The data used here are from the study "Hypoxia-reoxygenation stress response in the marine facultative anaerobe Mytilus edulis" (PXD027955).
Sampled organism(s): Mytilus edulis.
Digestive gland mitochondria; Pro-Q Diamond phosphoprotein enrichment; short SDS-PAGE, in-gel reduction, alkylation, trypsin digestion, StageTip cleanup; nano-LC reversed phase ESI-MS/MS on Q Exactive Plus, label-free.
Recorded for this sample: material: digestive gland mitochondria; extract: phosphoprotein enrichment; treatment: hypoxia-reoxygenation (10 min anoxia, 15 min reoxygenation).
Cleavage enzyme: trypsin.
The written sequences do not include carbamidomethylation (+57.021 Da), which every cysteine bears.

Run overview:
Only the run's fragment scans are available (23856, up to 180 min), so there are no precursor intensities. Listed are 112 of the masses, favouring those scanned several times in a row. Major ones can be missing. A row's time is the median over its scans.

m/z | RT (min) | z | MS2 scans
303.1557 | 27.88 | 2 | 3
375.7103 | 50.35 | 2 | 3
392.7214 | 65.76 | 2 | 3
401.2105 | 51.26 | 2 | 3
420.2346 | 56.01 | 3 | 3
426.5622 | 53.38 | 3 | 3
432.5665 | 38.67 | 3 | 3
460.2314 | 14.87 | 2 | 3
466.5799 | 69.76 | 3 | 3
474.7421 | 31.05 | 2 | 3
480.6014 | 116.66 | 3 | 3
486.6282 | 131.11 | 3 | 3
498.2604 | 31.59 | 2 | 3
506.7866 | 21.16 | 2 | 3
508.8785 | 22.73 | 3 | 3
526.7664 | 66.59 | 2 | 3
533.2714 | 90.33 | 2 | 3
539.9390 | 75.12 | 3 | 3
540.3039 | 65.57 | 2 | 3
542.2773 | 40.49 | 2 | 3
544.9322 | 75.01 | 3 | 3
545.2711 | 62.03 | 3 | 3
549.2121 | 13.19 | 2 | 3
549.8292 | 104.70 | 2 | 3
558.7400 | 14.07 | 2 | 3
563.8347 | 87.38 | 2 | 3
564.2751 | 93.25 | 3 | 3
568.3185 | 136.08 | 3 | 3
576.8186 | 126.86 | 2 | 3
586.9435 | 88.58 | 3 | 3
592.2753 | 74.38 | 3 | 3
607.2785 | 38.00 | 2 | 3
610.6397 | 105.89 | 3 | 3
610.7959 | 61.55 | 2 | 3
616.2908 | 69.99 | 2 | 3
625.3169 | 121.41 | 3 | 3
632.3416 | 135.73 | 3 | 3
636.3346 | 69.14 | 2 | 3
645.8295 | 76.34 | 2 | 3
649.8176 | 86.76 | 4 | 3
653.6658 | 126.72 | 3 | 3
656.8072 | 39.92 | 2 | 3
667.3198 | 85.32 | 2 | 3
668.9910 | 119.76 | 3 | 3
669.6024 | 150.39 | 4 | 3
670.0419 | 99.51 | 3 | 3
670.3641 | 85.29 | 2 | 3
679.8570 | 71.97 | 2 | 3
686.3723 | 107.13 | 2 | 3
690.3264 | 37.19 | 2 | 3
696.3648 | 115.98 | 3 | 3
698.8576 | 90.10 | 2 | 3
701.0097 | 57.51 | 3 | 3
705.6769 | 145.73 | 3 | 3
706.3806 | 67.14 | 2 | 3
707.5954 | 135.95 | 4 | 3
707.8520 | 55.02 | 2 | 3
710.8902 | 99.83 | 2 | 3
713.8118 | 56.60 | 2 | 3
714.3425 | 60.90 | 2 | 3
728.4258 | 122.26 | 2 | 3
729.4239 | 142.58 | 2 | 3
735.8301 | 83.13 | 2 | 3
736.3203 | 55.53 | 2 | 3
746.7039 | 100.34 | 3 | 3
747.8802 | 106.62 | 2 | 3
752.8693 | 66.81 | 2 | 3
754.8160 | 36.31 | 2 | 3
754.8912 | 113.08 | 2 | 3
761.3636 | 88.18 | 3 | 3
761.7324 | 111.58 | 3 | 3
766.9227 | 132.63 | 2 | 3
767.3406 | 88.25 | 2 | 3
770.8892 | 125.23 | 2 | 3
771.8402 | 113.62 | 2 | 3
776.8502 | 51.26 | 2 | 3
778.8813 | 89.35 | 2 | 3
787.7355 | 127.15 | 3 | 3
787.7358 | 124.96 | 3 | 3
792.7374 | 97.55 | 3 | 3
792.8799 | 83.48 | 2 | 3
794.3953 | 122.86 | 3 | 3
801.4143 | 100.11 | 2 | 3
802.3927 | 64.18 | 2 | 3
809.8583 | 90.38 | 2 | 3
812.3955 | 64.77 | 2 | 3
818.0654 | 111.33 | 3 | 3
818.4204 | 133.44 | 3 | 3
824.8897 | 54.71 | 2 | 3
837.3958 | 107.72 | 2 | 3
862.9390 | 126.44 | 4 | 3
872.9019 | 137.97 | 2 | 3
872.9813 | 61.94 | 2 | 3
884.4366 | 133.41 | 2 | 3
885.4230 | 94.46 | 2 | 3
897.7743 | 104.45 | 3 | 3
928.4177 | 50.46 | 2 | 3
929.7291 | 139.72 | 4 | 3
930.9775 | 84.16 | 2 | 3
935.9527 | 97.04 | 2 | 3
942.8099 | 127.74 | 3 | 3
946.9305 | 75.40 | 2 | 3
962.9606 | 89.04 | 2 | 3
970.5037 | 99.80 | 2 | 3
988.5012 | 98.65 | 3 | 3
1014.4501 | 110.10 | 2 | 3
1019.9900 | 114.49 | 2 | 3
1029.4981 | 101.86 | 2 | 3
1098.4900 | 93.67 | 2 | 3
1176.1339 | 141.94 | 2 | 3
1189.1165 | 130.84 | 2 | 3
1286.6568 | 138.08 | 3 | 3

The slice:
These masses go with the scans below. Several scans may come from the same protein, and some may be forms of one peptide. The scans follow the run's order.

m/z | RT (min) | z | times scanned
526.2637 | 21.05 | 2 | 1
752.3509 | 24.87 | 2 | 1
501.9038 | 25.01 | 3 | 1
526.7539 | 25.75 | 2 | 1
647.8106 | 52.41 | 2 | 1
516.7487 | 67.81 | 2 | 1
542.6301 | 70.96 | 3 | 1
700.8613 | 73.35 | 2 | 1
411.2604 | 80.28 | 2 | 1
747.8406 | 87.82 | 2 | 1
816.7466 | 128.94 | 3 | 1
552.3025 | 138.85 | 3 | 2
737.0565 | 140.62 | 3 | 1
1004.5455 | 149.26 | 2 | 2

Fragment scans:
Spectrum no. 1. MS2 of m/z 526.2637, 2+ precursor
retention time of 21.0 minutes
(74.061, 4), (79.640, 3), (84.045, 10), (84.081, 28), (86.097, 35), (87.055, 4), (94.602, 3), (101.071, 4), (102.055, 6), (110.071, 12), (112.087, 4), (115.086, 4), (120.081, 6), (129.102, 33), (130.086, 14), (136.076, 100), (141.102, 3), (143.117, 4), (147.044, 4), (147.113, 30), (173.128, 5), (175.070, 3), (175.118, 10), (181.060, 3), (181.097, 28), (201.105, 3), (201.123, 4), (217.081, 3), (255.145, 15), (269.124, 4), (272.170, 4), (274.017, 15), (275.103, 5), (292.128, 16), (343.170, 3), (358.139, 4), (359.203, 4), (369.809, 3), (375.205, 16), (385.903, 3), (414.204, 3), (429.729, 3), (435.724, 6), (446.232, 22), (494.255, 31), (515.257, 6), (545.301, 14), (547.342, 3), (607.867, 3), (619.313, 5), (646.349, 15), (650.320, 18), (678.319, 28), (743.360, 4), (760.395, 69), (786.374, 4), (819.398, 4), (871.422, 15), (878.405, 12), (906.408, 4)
Fragment matches:
y1 +R: 175.12
y2 +P: 272.17
y3 +S: 359.20
y4 +S: 446.23
y5 +V: 545.30
y6 +T: 646.35
y7 +N: 760.40
b2 +YQ: 292.13
y2-NH3: 255.15
y7-NH3: 743.36
y8-NH3: 871.42
y8-H2O²⁺: 435.72
b2-NH3: 275.10
TV-CO internal: 173.13
SS internal: 175.07
TV internal: 201.12
imm(T): 74.06
imm(Q-NH3): 84.05
imm(N): 87.06
imm(Q): 101.07
imm(R-NH3): 112.09
imm(Y): 136.08
Sequence: YQNTVSSPR
Confidence: almost certain, 99%

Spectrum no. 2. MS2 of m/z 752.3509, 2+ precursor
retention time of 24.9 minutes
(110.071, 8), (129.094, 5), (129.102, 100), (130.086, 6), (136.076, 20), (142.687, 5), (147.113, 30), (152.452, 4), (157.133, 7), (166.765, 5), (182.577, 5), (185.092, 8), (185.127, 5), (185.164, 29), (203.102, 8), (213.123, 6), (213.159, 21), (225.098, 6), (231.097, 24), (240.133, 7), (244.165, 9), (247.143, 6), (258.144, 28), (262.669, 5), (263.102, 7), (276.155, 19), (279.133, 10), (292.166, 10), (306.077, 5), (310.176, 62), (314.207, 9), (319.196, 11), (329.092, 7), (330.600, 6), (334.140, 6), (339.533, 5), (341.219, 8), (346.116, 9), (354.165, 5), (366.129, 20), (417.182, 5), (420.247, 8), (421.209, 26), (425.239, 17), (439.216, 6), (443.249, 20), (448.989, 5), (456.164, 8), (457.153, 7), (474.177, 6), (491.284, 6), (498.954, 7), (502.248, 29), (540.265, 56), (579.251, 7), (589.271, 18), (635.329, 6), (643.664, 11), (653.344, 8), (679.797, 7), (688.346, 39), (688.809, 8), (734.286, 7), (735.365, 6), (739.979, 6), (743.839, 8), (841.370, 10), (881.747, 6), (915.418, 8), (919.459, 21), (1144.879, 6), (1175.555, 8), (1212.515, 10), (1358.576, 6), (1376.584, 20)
Fragment matches:
y1 +K: 147.11
y2 +E: 276.16
y4 +PE: 502.25
y7 +DHS: 841.37
b2 +KY: 292.17
b3 +E: 421.21
b7: 915.42
y1-H2O: 129.10
y1-NH3: 130.09
y2-H2O: 258.14
y11-NH3: 1358.58
y11-NH3²⁺: 679.80
parent-NH3²⁺: 743.84
imm(H): 110.07
imm(Y): 136.08
Sequence: KYEEIDHSPEEK
Confidence: almost certain, 99%

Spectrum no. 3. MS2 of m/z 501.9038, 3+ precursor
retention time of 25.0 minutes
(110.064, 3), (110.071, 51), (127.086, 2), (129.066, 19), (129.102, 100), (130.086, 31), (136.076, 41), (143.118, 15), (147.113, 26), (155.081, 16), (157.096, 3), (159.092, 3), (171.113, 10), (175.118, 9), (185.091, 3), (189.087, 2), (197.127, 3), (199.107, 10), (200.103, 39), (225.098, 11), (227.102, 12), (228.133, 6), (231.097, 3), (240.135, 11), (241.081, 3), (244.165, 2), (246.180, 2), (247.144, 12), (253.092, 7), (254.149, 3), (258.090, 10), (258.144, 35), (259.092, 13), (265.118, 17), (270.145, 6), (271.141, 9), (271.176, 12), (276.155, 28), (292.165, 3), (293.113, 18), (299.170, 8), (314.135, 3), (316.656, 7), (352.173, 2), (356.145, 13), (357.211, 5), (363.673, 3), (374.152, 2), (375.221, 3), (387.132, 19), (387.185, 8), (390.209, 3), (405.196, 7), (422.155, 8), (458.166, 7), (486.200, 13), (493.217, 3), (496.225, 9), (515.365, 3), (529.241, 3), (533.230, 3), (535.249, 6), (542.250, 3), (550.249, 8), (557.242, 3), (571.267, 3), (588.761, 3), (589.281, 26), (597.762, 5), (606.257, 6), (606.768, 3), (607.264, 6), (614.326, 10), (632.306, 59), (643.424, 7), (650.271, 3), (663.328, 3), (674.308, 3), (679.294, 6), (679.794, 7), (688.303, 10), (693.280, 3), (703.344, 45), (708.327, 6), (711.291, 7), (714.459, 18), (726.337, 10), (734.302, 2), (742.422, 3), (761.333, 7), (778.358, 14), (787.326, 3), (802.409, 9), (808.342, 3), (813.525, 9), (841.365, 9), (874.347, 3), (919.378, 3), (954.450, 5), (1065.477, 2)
The same neutral mass as scan 2, in a different charge state and at about the same time. The peaks in common include scan 2's b2, y1, y2 and y7.
Fragment matches:
y1 +K: 147.11
y2 +E: 276.16
y3 +E: 405.20
y5 +SP: 589.28
y6 +H: 726.34
y6²⁺: 363.67
y7 +D: 841.37
y8 +I: 954.45
y9²⁺ +E: 542.25
y10²⁺ +E: 606.77
y11²⁺ +Y: 688.30
b2 +KY: 292.17
b4 +EE: 550.25
b5 +I: 663.33
b6 +D: 778.36
b11²⁺: 679.29
y1-H2O: 129.10
y1-NH3: 130.09
y2-H2O: 258.14
y3-H2O: 387.19
y5-H2O: 571.27
y6-H2O: 708.33
y9-H2O: 1065.48
y10-H2O²⁺: 597.76
y11-NH3²⁺: 679.79
b6-NH3: 761.33
b8-NH3²⁺: 493.22
b10-NH3²⁺: 606.26
parent-NH3³⁺: 496.23
SPE internal: 314.14
PEE internal: 356.15
YEE internal: 422.16
imm(H): 110.07
imm(Y): 136.08
Sequence: KYEEIDHSPEEK
Confidence: almost certain, 99%
Probable co-eluting peptide: AGAVAPCEVK, charge 2, m/z 501.26; its peaks: b2 129.07, b3 200.10, y2 246.18, b4 299.17, y3 375.22, y4 535.25, y5 632.31, y6 703.34, y7 802.41

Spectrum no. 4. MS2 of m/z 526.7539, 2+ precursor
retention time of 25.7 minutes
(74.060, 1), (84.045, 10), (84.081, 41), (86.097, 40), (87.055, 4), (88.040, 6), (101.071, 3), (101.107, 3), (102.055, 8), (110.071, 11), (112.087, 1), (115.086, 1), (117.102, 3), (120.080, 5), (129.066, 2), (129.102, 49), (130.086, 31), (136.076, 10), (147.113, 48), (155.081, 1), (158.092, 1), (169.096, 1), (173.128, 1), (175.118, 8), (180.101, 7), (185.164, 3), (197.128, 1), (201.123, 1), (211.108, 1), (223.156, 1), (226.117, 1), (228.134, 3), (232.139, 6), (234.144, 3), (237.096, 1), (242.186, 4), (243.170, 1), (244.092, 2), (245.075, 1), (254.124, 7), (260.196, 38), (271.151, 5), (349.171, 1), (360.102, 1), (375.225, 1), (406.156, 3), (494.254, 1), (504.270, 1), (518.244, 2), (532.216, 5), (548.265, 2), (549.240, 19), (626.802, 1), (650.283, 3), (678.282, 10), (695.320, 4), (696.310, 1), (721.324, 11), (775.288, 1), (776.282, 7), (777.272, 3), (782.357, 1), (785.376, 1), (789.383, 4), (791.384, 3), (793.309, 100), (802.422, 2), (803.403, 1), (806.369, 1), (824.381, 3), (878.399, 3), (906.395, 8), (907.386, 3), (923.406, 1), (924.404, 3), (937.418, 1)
Fragment matches:
y1 +K: 147.11
y2 +L: 260.20
y3 +D: 375.23
y4 +E: 504.27
y6 +YD: 782.36
b2 +NR: 271.15
b4 +YD: 549.24
b5 +E: 678.28
b6 +D: 793.31
b7 +L: 906.40
y1-H2O: 129.10
y1-NH3: 130.09
y2-H2O: 242.19
y2-NH3: 243.17
b2-NH3: 254.12
b4-NH3: 532.22
b6-NH3: 776.28
a1: 87.06
a7: 878.40
parent-NH3²⁺: 518.24
DE internal: 245.08
DED internal: 360.10
imm(E-H2O): 84.05
imm(K-NH3): 84.08
imm(L/I): 86.10
imm(D): 88.04
imm(K): 101.11
imm(E): 102.06
imm(R-NH3): 112.09
imm(Y): 136.08
Sequence: NRYDEDLK
Confidence: almost certain, 99%

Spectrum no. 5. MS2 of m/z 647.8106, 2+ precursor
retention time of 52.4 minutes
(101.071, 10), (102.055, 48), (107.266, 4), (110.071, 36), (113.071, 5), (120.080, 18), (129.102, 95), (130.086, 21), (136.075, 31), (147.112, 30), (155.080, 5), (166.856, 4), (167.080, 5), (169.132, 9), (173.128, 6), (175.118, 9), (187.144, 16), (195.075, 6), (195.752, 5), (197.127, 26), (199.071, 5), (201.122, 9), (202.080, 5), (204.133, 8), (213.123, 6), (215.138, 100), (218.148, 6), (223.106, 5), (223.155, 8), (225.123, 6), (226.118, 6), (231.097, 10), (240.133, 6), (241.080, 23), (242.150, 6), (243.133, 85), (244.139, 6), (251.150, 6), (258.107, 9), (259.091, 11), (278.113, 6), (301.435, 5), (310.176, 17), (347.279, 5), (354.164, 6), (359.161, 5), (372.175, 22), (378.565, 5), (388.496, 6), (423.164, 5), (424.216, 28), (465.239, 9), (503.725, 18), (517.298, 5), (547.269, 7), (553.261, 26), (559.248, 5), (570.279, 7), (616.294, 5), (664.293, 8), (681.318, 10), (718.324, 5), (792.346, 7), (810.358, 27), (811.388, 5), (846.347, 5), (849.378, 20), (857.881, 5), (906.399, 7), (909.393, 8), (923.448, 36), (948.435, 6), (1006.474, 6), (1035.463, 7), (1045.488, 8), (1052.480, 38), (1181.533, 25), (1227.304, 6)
Fragment matches:
y1 +K: 147.11
y2 +Y: 310.18
y3 +N: 424.22
y4 +E: 553.26
y5 +Q: 681.32
y6 +E: 810.36
y7 +L: 923.45
y8 +E: 1052.48
y9 +E: 1181.53
b2 +IE: 243.13
b3 +E: 372.18
y1-H2O: 129.10
y1-NH3: 130.09
y5-NH3: 664.29
y6-H2O: 792.35
y8-NH3: 1035.46
b2-H2O: 225.12
b3-H2O: 354.16
a2: 215.14
EE-CO internal: 231.10
EE-H2O internal: 241.08
EQ internal: 258.11
EE internal: 259.09
NY internal: 278.11
imm(Q): 101.07
imm(E): 102.06
imm(Y): 136.08
Sequence: IEELEQENYK
Confidence: almost certain, 99%

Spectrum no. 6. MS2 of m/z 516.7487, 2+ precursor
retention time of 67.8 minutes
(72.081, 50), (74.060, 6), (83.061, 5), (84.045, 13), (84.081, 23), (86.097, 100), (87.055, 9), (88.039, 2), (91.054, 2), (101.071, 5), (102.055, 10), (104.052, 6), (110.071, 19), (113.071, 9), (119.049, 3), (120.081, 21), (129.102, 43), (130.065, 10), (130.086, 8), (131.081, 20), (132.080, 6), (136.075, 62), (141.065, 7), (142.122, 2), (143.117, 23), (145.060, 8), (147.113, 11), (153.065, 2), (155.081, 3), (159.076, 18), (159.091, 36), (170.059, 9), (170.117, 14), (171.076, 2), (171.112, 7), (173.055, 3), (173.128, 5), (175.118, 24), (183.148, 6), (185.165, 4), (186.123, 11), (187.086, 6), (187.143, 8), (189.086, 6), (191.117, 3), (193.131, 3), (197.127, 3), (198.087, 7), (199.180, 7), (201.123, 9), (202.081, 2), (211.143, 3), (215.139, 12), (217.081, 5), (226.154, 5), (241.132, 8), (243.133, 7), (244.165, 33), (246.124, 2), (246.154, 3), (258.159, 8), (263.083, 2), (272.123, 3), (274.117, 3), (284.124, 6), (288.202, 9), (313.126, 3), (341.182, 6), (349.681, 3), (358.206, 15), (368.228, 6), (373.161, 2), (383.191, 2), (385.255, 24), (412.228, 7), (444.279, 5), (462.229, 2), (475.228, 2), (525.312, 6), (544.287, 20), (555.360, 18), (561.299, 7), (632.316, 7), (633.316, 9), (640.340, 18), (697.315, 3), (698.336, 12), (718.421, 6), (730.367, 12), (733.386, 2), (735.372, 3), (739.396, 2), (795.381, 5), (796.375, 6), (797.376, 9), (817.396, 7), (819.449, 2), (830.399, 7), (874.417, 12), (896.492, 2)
Fragment matches:
y1 +K: 147.11
y2 +P: 244.17
y3 +N: 358.21
y4 +W: 544.29
y5 +W: 730.37
y6 +S: 817.40
y7 +G: 874.42
b2 +AS: 159.08
y1-H2O: 129.10
y1-NH3: 130.09
y2-H2O: 226.15
y3-NH3: 341.18
b2-H2O: 141.07
b3-H2O: 198.09
a2: 131.08
imm(K-NH3): 84.08
imm(N): 87.06
imm(W): 159.09
Sequence: ASGSWWNPK
Confidence: almost certain, 99%

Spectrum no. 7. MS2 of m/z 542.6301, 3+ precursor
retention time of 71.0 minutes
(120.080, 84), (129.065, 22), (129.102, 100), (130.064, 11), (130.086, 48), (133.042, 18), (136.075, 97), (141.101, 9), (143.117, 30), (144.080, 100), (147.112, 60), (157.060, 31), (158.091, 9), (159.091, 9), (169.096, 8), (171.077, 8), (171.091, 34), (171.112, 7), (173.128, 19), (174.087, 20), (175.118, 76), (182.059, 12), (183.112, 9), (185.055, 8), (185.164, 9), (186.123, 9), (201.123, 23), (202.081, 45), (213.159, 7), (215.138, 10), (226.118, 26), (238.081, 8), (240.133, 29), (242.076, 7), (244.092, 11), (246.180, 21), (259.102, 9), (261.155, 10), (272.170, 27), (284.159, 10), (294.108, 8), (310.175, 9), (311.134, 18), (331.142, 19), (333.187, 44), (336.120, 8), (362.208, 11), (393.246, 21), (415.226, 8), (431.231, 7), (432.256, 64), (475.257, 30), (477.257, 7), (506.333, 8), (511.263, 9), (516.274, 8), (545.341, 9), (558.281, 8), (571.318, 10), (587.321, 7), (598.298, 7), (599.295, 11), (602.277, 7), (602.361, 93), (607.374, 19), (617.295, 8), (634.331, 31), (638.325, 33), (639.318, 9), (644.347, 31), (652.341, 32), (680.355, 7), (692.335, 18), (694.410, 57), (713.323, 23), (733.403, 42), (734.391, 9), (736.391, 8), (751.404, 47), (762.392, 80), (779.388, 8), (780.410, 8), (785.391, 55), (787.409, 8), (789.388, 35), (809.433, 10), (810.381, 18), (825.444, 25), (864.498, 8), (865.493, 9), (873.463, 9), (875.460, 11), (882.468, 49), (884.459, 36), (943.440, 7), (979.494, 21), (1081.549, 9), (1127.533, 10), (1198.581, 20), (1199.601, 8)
Fragment matches:
y1 +R: 175.12
y3 +GT: 333.19
y4 +V: 432.26
y5 +I: 545.34
y6 +G: 602.36
y7 +C: 762.39
b7: 652.34
b8 +V: 751.40
b9 +L: 864.50
b11 +CG: 1081.55
y1-NH3: 158.09
y4-NH3: 415.23
b7-H2O: 634.33
b8-H2O: 733.40
a2: 129.10
LCG internal: 331.14
imm(C(cam)): 133.04
Sequence: VGVHTGTVLCGIVGTR
Confidence: almost certain, 99%

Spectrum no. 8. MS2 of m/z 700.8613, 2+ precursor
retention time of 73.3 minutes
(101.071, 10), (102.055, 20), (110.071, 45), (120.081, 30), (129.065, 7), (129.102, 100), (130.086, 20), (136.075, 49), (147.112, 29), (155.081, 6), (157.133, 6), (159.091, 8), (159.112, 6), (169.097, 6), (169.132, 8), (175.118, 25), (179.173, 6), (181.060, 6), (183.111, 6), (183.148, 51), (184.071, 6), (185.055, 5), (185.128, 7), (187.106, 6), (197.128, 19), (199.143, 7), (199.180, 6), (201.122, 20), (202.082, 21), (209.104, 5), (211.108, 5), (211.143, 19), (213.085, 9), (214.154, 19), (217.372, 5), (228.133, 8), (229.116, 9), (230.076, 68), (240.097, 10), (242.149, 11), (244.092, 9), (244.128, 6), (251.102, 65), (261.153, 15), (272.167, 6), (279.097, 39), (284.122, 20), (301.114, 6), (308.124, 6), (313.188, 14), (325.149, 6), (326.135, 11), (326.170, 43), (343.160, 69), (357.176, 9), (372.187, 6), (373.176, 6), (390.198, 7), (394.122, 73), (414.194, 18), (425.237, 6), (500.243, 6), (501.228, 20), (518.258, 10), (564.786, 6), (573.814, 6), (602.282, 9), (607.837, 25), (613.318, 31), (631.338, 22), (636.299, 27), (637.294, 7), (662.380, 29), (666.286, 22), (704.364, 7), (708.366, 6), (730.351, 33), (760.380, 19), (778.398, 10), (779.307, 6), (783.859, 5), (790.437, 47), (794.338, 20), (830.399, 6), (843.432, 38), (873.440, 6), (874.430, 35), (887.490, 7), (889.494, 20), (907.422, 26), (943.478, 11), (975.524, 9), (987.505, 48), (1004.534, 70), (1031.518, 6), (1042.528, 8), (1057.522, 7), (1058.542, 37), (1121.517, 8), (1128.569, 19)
Fragment matches:
y1 +K: 147.11
y2 +N: 261.15
y3 +E: 390.20
y4 +Q: 518.26
y5 +L: 631.34
y6 +E: 760.38
y7 +N: 874.43
y8 +L: 987.51
y9 +A: 1058.54
b2 +ND: 230.08
b3 +L: 343.16
b4 +A: 414.19
y1-H2O: 129.10
y1-NH3: 130.09
y2-NH3: 244.13
y3-H2O: 372.19
y4-H2O: 500.24
y4-NH3: 501.23
b3-H2O: 325.15
b3-NH3: 326.14
a2: 202.08
LNE internal: 357.18
imm(Q): 101.07
imm(E): 102.06
Sequence: NDLALNELQENK
Confidence: highly likely, 90%

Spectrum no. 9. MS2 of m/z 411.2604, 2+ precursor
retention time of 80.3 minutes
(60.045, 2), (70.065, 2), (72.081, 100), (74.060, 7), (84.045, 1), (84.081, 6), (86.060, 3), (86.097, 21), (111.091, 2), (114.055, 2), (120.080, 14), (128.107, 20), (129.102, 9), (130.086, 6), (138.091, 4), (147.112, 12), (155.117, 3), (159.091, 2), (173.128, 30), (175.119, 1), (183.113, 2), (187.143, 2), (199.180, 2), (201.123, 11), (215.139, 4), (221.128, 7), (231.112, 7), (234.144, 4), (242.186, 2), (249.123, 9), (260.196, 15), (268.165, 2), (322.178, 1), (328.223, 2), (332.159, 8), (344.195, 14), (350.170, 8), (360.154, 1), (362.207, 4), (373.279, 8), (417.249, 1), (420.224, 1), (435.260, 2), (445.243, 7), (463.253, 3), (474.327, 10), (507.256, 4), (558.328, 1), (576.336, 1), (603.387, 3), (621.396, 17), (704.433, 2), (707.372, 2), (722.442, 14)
Fragment matches:
y1 +K: 147.11
y2 +L: 260.20
y3 +L: 373.28
y4 +T: 474.33
y5 +F: 621.40
y6 +T: 722.44
b2 +VT: 201.12
y1-H2O: 129.10
y1-NH3: 130.09
y2-H2O: 242.19
y5-H2O: 603.39
y6-H2O: 704.43
b2-H2O: 183.11
a2: 173.13
TL-CO internal: 187.14
TL internal: 215.14
TF-CO internal: 221.13
TF-H2O internal: 231.11
TF internal: 249.12
TLL internal: 328.22
TFT-H2O internal: 332.16
FTL-H2O internal: 344.20
TFT internal: 350.17
FTL internal: 362.21
TFTL internal: 463.25
imm(V): 72.08
imm(T): 74.06
imm(K-NH3): 84.08
imm(L/I): 86.10
imm(F): 120.08
Sequence: VTFTLLK
Confidence: highly likely, 95%

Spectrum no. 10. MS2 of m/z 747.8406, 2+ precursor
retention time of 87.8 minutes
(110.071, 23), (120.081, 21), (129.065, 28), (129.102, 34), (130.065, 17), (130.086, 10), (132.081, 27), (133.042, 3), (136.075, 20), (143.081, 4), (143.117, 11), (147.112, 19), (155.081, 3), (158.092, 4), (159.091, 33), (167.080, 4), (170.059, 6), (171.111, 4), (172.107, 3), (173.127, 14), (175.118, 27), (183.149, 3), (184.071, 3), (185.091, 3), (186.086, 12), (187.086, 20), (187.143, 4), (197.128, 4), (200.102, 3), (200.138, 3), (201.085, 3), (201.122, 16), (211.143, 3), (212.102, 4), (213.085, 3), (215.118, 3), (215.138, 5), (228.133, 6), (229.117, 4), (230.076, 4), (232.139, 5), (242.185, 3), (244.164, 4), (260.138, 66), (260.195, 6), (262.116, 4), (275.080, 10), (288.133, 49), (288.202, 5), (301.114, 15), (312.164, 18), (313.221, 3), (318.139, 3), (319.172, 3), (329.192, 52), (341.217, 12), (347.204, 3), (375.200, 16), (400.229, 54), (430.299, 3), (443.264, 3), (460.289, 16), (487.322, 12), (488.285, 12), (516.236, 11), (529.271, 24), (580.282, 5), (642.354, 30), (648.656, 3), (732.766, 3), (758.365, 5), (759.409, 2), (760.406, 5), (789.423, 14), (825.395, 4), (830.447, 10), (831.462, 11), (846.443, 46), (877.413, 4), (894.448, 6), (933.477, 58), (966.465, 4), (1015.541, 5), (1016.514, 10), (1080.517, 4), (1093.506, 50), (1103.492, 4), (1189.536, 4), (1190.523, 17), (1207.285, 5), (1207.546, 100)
Fragment matches:
y1 +R: 175.12
y2 +G: 232.14
y3 +P: 329.19
y4 +A: 400.23
y5 +E: 529.27
y6 +L: 642.35
y7 +F: 789.42
y8 +G: 846.44
y9 +S: 933.48
y10 +C: 1093.51
y11 +N: 1207.55
b2 +TW: 288.13
y1-NH3: 158.09
y3-NH3: 312.16
y11-H2O: 1189.54
y11-NH3: 1190.52
a2: 260.14
PG internal: 155.08
EA internal: 201.09
NC internal: 275.08
imm(F): 120.08
imm(C(cam)): 133.04
imm(W): 159.09
Sequence: TWNCSGFLEAPGR
Confidence: almost certain, 99%

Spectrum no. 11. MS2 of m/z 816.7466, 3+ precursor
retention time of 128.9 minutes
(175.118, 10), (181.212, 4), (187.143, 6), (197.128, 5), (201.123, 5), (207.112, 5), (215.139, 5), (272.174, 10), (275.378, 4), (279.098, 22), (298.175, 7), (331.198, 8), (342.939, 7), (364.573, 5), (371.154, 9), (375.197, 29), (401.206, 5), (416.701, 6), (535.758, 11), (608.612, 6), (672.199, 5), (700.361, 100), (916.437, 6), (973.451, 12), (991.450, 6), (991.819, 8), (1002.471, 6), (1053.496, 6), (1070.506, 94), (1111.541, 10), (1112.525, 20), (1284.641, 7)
Fragment matches:
y1 +R: 175.12
y3 +AE: 375.20
y6 +PLD: 700.36
y8 +TD: 916.44
y9 +G: 973.45
y10 +P: 1070.51
y10²⁺: 535.76
y12 +TL: 1284.64
b2 +YD: 279.10
TI-CO internal: 187.14
TI-H2O internal: 197.13
TI internal: 215.14
PGTD internal: 371.15
Sequence: YDVSSPSTITITLPGTDPLDAER
Confidence: highly likely, 90%

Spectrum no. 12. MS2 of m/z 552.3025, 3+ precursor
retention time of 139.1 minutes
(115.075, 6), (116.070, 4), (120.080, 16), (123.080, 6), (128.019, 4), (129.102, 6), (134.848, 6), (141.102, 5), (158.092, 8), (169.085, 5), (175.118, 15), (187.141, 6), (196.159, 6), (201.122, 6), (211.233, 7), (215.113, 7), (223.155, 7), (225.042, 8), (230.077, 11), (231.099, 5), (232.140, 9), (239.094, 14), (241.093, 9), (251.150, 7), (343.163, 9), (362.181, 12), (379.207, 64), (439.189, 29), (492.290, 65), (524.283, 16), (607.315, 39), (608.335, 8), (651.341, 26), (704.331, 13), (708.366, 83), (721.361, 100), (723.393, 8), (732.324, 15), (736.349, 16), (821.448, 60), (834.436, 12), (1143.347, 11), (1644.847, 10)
Fragment matches:
y1 +R: 175.12
y2 +G: 232.14
y3 +F: 379.21
y4 +L: 492.29
y5 +D: 607.32
y6 +N: 721.36
y7 +L: 834.44
b4: 439.19
b6 +LV: 651.34
b7 +G: 708.37
b8 +L: 821.45
y1-NH3: 158.09
y2-NH3: 215.11
y3-NH3: 362.18
y6-NH3: 704.33
HL-CO internal: 223.16
ND internal: 230.08
HL internal: 251.15
imm(F): 120.08
Sequence: TAEHLVGLLNDLFGR
Confidence: almost certain, 99%

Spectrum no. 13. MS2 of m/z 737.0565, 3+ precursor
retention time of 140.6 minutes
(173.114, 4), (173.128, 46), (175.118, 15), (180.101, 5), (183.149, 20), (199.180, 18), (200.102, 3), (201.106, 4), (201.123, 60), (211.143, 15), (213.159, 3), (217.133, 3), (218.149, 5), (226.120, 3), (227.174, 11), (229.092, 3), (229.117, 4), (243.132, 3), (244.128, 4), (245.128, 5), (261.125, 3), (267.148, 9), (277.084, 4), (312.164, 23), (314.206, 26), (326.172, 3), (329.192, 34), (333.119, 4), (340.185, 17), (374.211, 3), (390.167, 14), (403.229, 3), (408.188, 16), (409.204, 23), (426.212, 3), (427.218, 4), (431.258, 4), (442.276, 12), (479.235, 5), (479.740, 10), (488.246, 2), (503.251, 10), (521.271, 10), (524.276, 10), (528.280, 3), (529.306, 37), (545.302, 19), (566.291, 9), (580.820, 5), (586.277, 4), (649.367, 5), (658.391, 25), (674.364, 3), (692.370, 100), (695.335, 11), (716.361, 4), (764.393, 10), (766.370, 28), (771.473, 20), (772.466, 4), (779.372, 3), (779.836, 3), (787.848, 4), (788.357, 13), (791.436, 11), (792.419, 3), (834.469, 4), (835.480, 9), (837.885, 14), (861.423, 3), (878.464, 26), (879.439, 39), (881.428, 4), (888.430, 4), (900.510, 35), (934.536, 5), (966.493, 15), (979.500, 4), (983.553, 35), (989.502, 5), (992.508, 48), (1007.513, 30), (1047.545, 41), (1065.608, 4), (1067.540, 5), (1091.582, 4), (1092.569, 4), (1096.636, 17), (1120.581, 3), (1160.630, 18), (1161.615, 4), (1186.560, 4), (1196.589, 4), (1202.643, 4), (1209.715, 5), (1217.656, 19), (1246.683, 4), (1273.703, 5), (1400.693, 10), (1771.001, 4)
Fragment matches:
y1 +R: 175.12
y3 +PG: 329.19
y4 +I: 442.28
y5 +S: 529.31
y6 +Y: 692.37
y7 +V: 791.44
y8 +S: 878.46
y9 +E: 1007.51
y10 +I: 1120.58
y11 +P: 1217.66
b2 +DL: 229.12
b6: 716.36
b8 +YL: 992.51
b10 +PI: 1202.64
b17²⁺: 989.50
y3-NH3: 312.16
y6-H2O: 674.36
b7-H2O: 861.42
b8-NH3²⁺: 488.25
b12-H2O: 1400.69
a2: 201.12
PIE internal: 340.19
PFY internal: 408.19
PIES internal: 427.22
PFYL internal: 521.27
Sequence: DLDKPFYLPIESVYSIPGR
Confidence: almost certain, 99%
Probable co-eluting peptide: TVLIM(ox)ELINNVAK, charge 2, m/z 737.42; its peaks: y2 218.15, b3 314.21, y4 431.26, y5 545.30, y7 771.47, y8 900.51, y9 1047.55, y10 1160.63

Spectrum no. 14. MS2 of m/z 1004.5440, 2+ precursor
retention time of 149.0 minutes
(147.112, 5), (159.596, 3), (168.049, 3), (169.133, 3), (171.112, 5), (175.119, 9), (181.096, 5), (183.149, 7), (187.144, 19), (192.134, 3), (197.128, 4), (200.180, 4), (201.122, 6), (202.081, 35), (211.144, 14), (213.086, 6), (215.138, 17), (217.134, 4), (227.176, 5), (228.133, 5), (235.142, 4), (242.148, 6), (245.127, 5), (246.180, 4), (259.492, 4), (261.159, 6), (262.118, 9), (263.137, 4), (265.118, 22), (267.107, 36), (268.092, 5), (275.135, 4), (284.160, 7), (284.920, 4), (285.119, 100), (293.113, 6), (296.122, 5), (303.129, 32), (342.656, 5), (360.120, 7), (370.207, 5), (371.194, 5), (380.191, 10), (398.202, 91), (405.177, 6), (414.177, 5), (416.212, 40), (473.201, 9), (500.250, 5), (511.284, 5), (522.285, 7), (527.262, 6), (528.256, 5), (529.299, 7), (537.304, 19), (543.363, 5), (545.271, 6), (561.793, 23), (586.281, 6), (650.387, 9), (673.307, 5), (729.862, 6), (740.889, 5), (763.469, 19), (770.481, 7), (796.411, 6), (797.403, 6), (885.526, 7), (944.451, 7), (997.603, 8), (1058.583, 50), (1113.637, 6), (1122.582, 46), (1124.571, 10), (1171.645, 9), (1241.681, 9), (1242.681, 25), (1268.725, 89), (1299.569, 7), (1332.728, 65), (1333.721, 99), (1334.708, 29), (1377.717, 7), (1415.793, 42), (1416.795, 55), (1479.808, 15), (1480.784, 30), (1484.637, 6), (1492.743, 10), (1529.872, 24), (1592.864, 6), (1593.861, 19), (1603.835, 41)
Fragment matches: -
Sequence: none found

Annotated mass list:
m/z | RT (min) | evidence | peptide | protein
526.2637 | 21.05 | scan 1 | YQNTVSSPR | Adenylate cyclase type 9 (A0A8S3RER8)
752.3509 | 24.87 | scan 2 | KYEEIDHSPEEK | Elongation factor Tu, mitochondrial (A0A8S3QDV1)
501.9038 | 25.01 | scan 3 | KYEEIDHSPEEK | Elongation factor Tu, mitochondrial (A0A8S3QDV1)
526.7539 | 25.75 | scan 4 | NRYDEDLK | Adenylate cyclase type 9 (A0A8S3RER8)
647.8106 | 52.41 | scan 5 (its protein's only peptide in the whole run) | IEELEQENYK | Leucine zipper transcription factor-like protein 1 (A0A8S3Q0U5) (rests on one peptide)
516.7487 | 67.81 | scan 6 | ASGSWWNPK | Adenylate cyclase type 9 (A0A8S3RER8)
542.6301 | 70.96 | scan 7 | VGVHTGTVLCGIVGTR | Adenylate cyclase type 9 (A0A8S3RER8)
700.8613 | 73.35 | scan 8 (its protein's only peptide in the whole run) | NDLALNELQENK | Endoplasmic reticulum junction formation protein lunapark (A0A8S3RWT4) (rests on one peptide)
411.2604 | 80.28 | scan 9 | VTFTLLK | Elongation factor Tu, mitochondrial (A0A8S3QDV1)
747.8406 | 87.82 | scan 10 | TWNCSGFLEAPGR | Elongation factor Tu, mitochondrial (A0A8S3QDV1)
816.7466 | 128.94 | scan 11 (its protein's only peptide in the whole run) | YDVSSPSTITITLPGTDPLDAER | Transmembrane protein 115 (A0A8S3QI62) (rests on one peptide)
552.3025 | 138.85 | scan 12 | TAEHLVGLLNDLFGR | Adenylate cyclase type 9 (A0A8S3RER8)
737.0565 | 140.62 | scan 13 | DLDKPFYLPIESVYSIPGR | Elongation factor Tu, mitochondrial (A0A8S3QDV1)
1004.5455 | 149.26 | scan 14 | no label | -

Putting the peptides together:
- Scans 1, 4, 6, 7 and 12: 5 peptides of Adenylate cyclase type 9 (MEDL_18127, A0A8S3RER8). These scans cover residues 46-54, 337-351, 414-429 and 676-692 of its 1132 residues.
- Scans 2, 3, 9, 10 and 13: 4 peptides of Elongation factor Tu, mitochondrial (MEDL_8704, A0A8S3QDV1). These scans cover residues 106-117, 267-285, 396-408 and 419-425 of its 481 residues.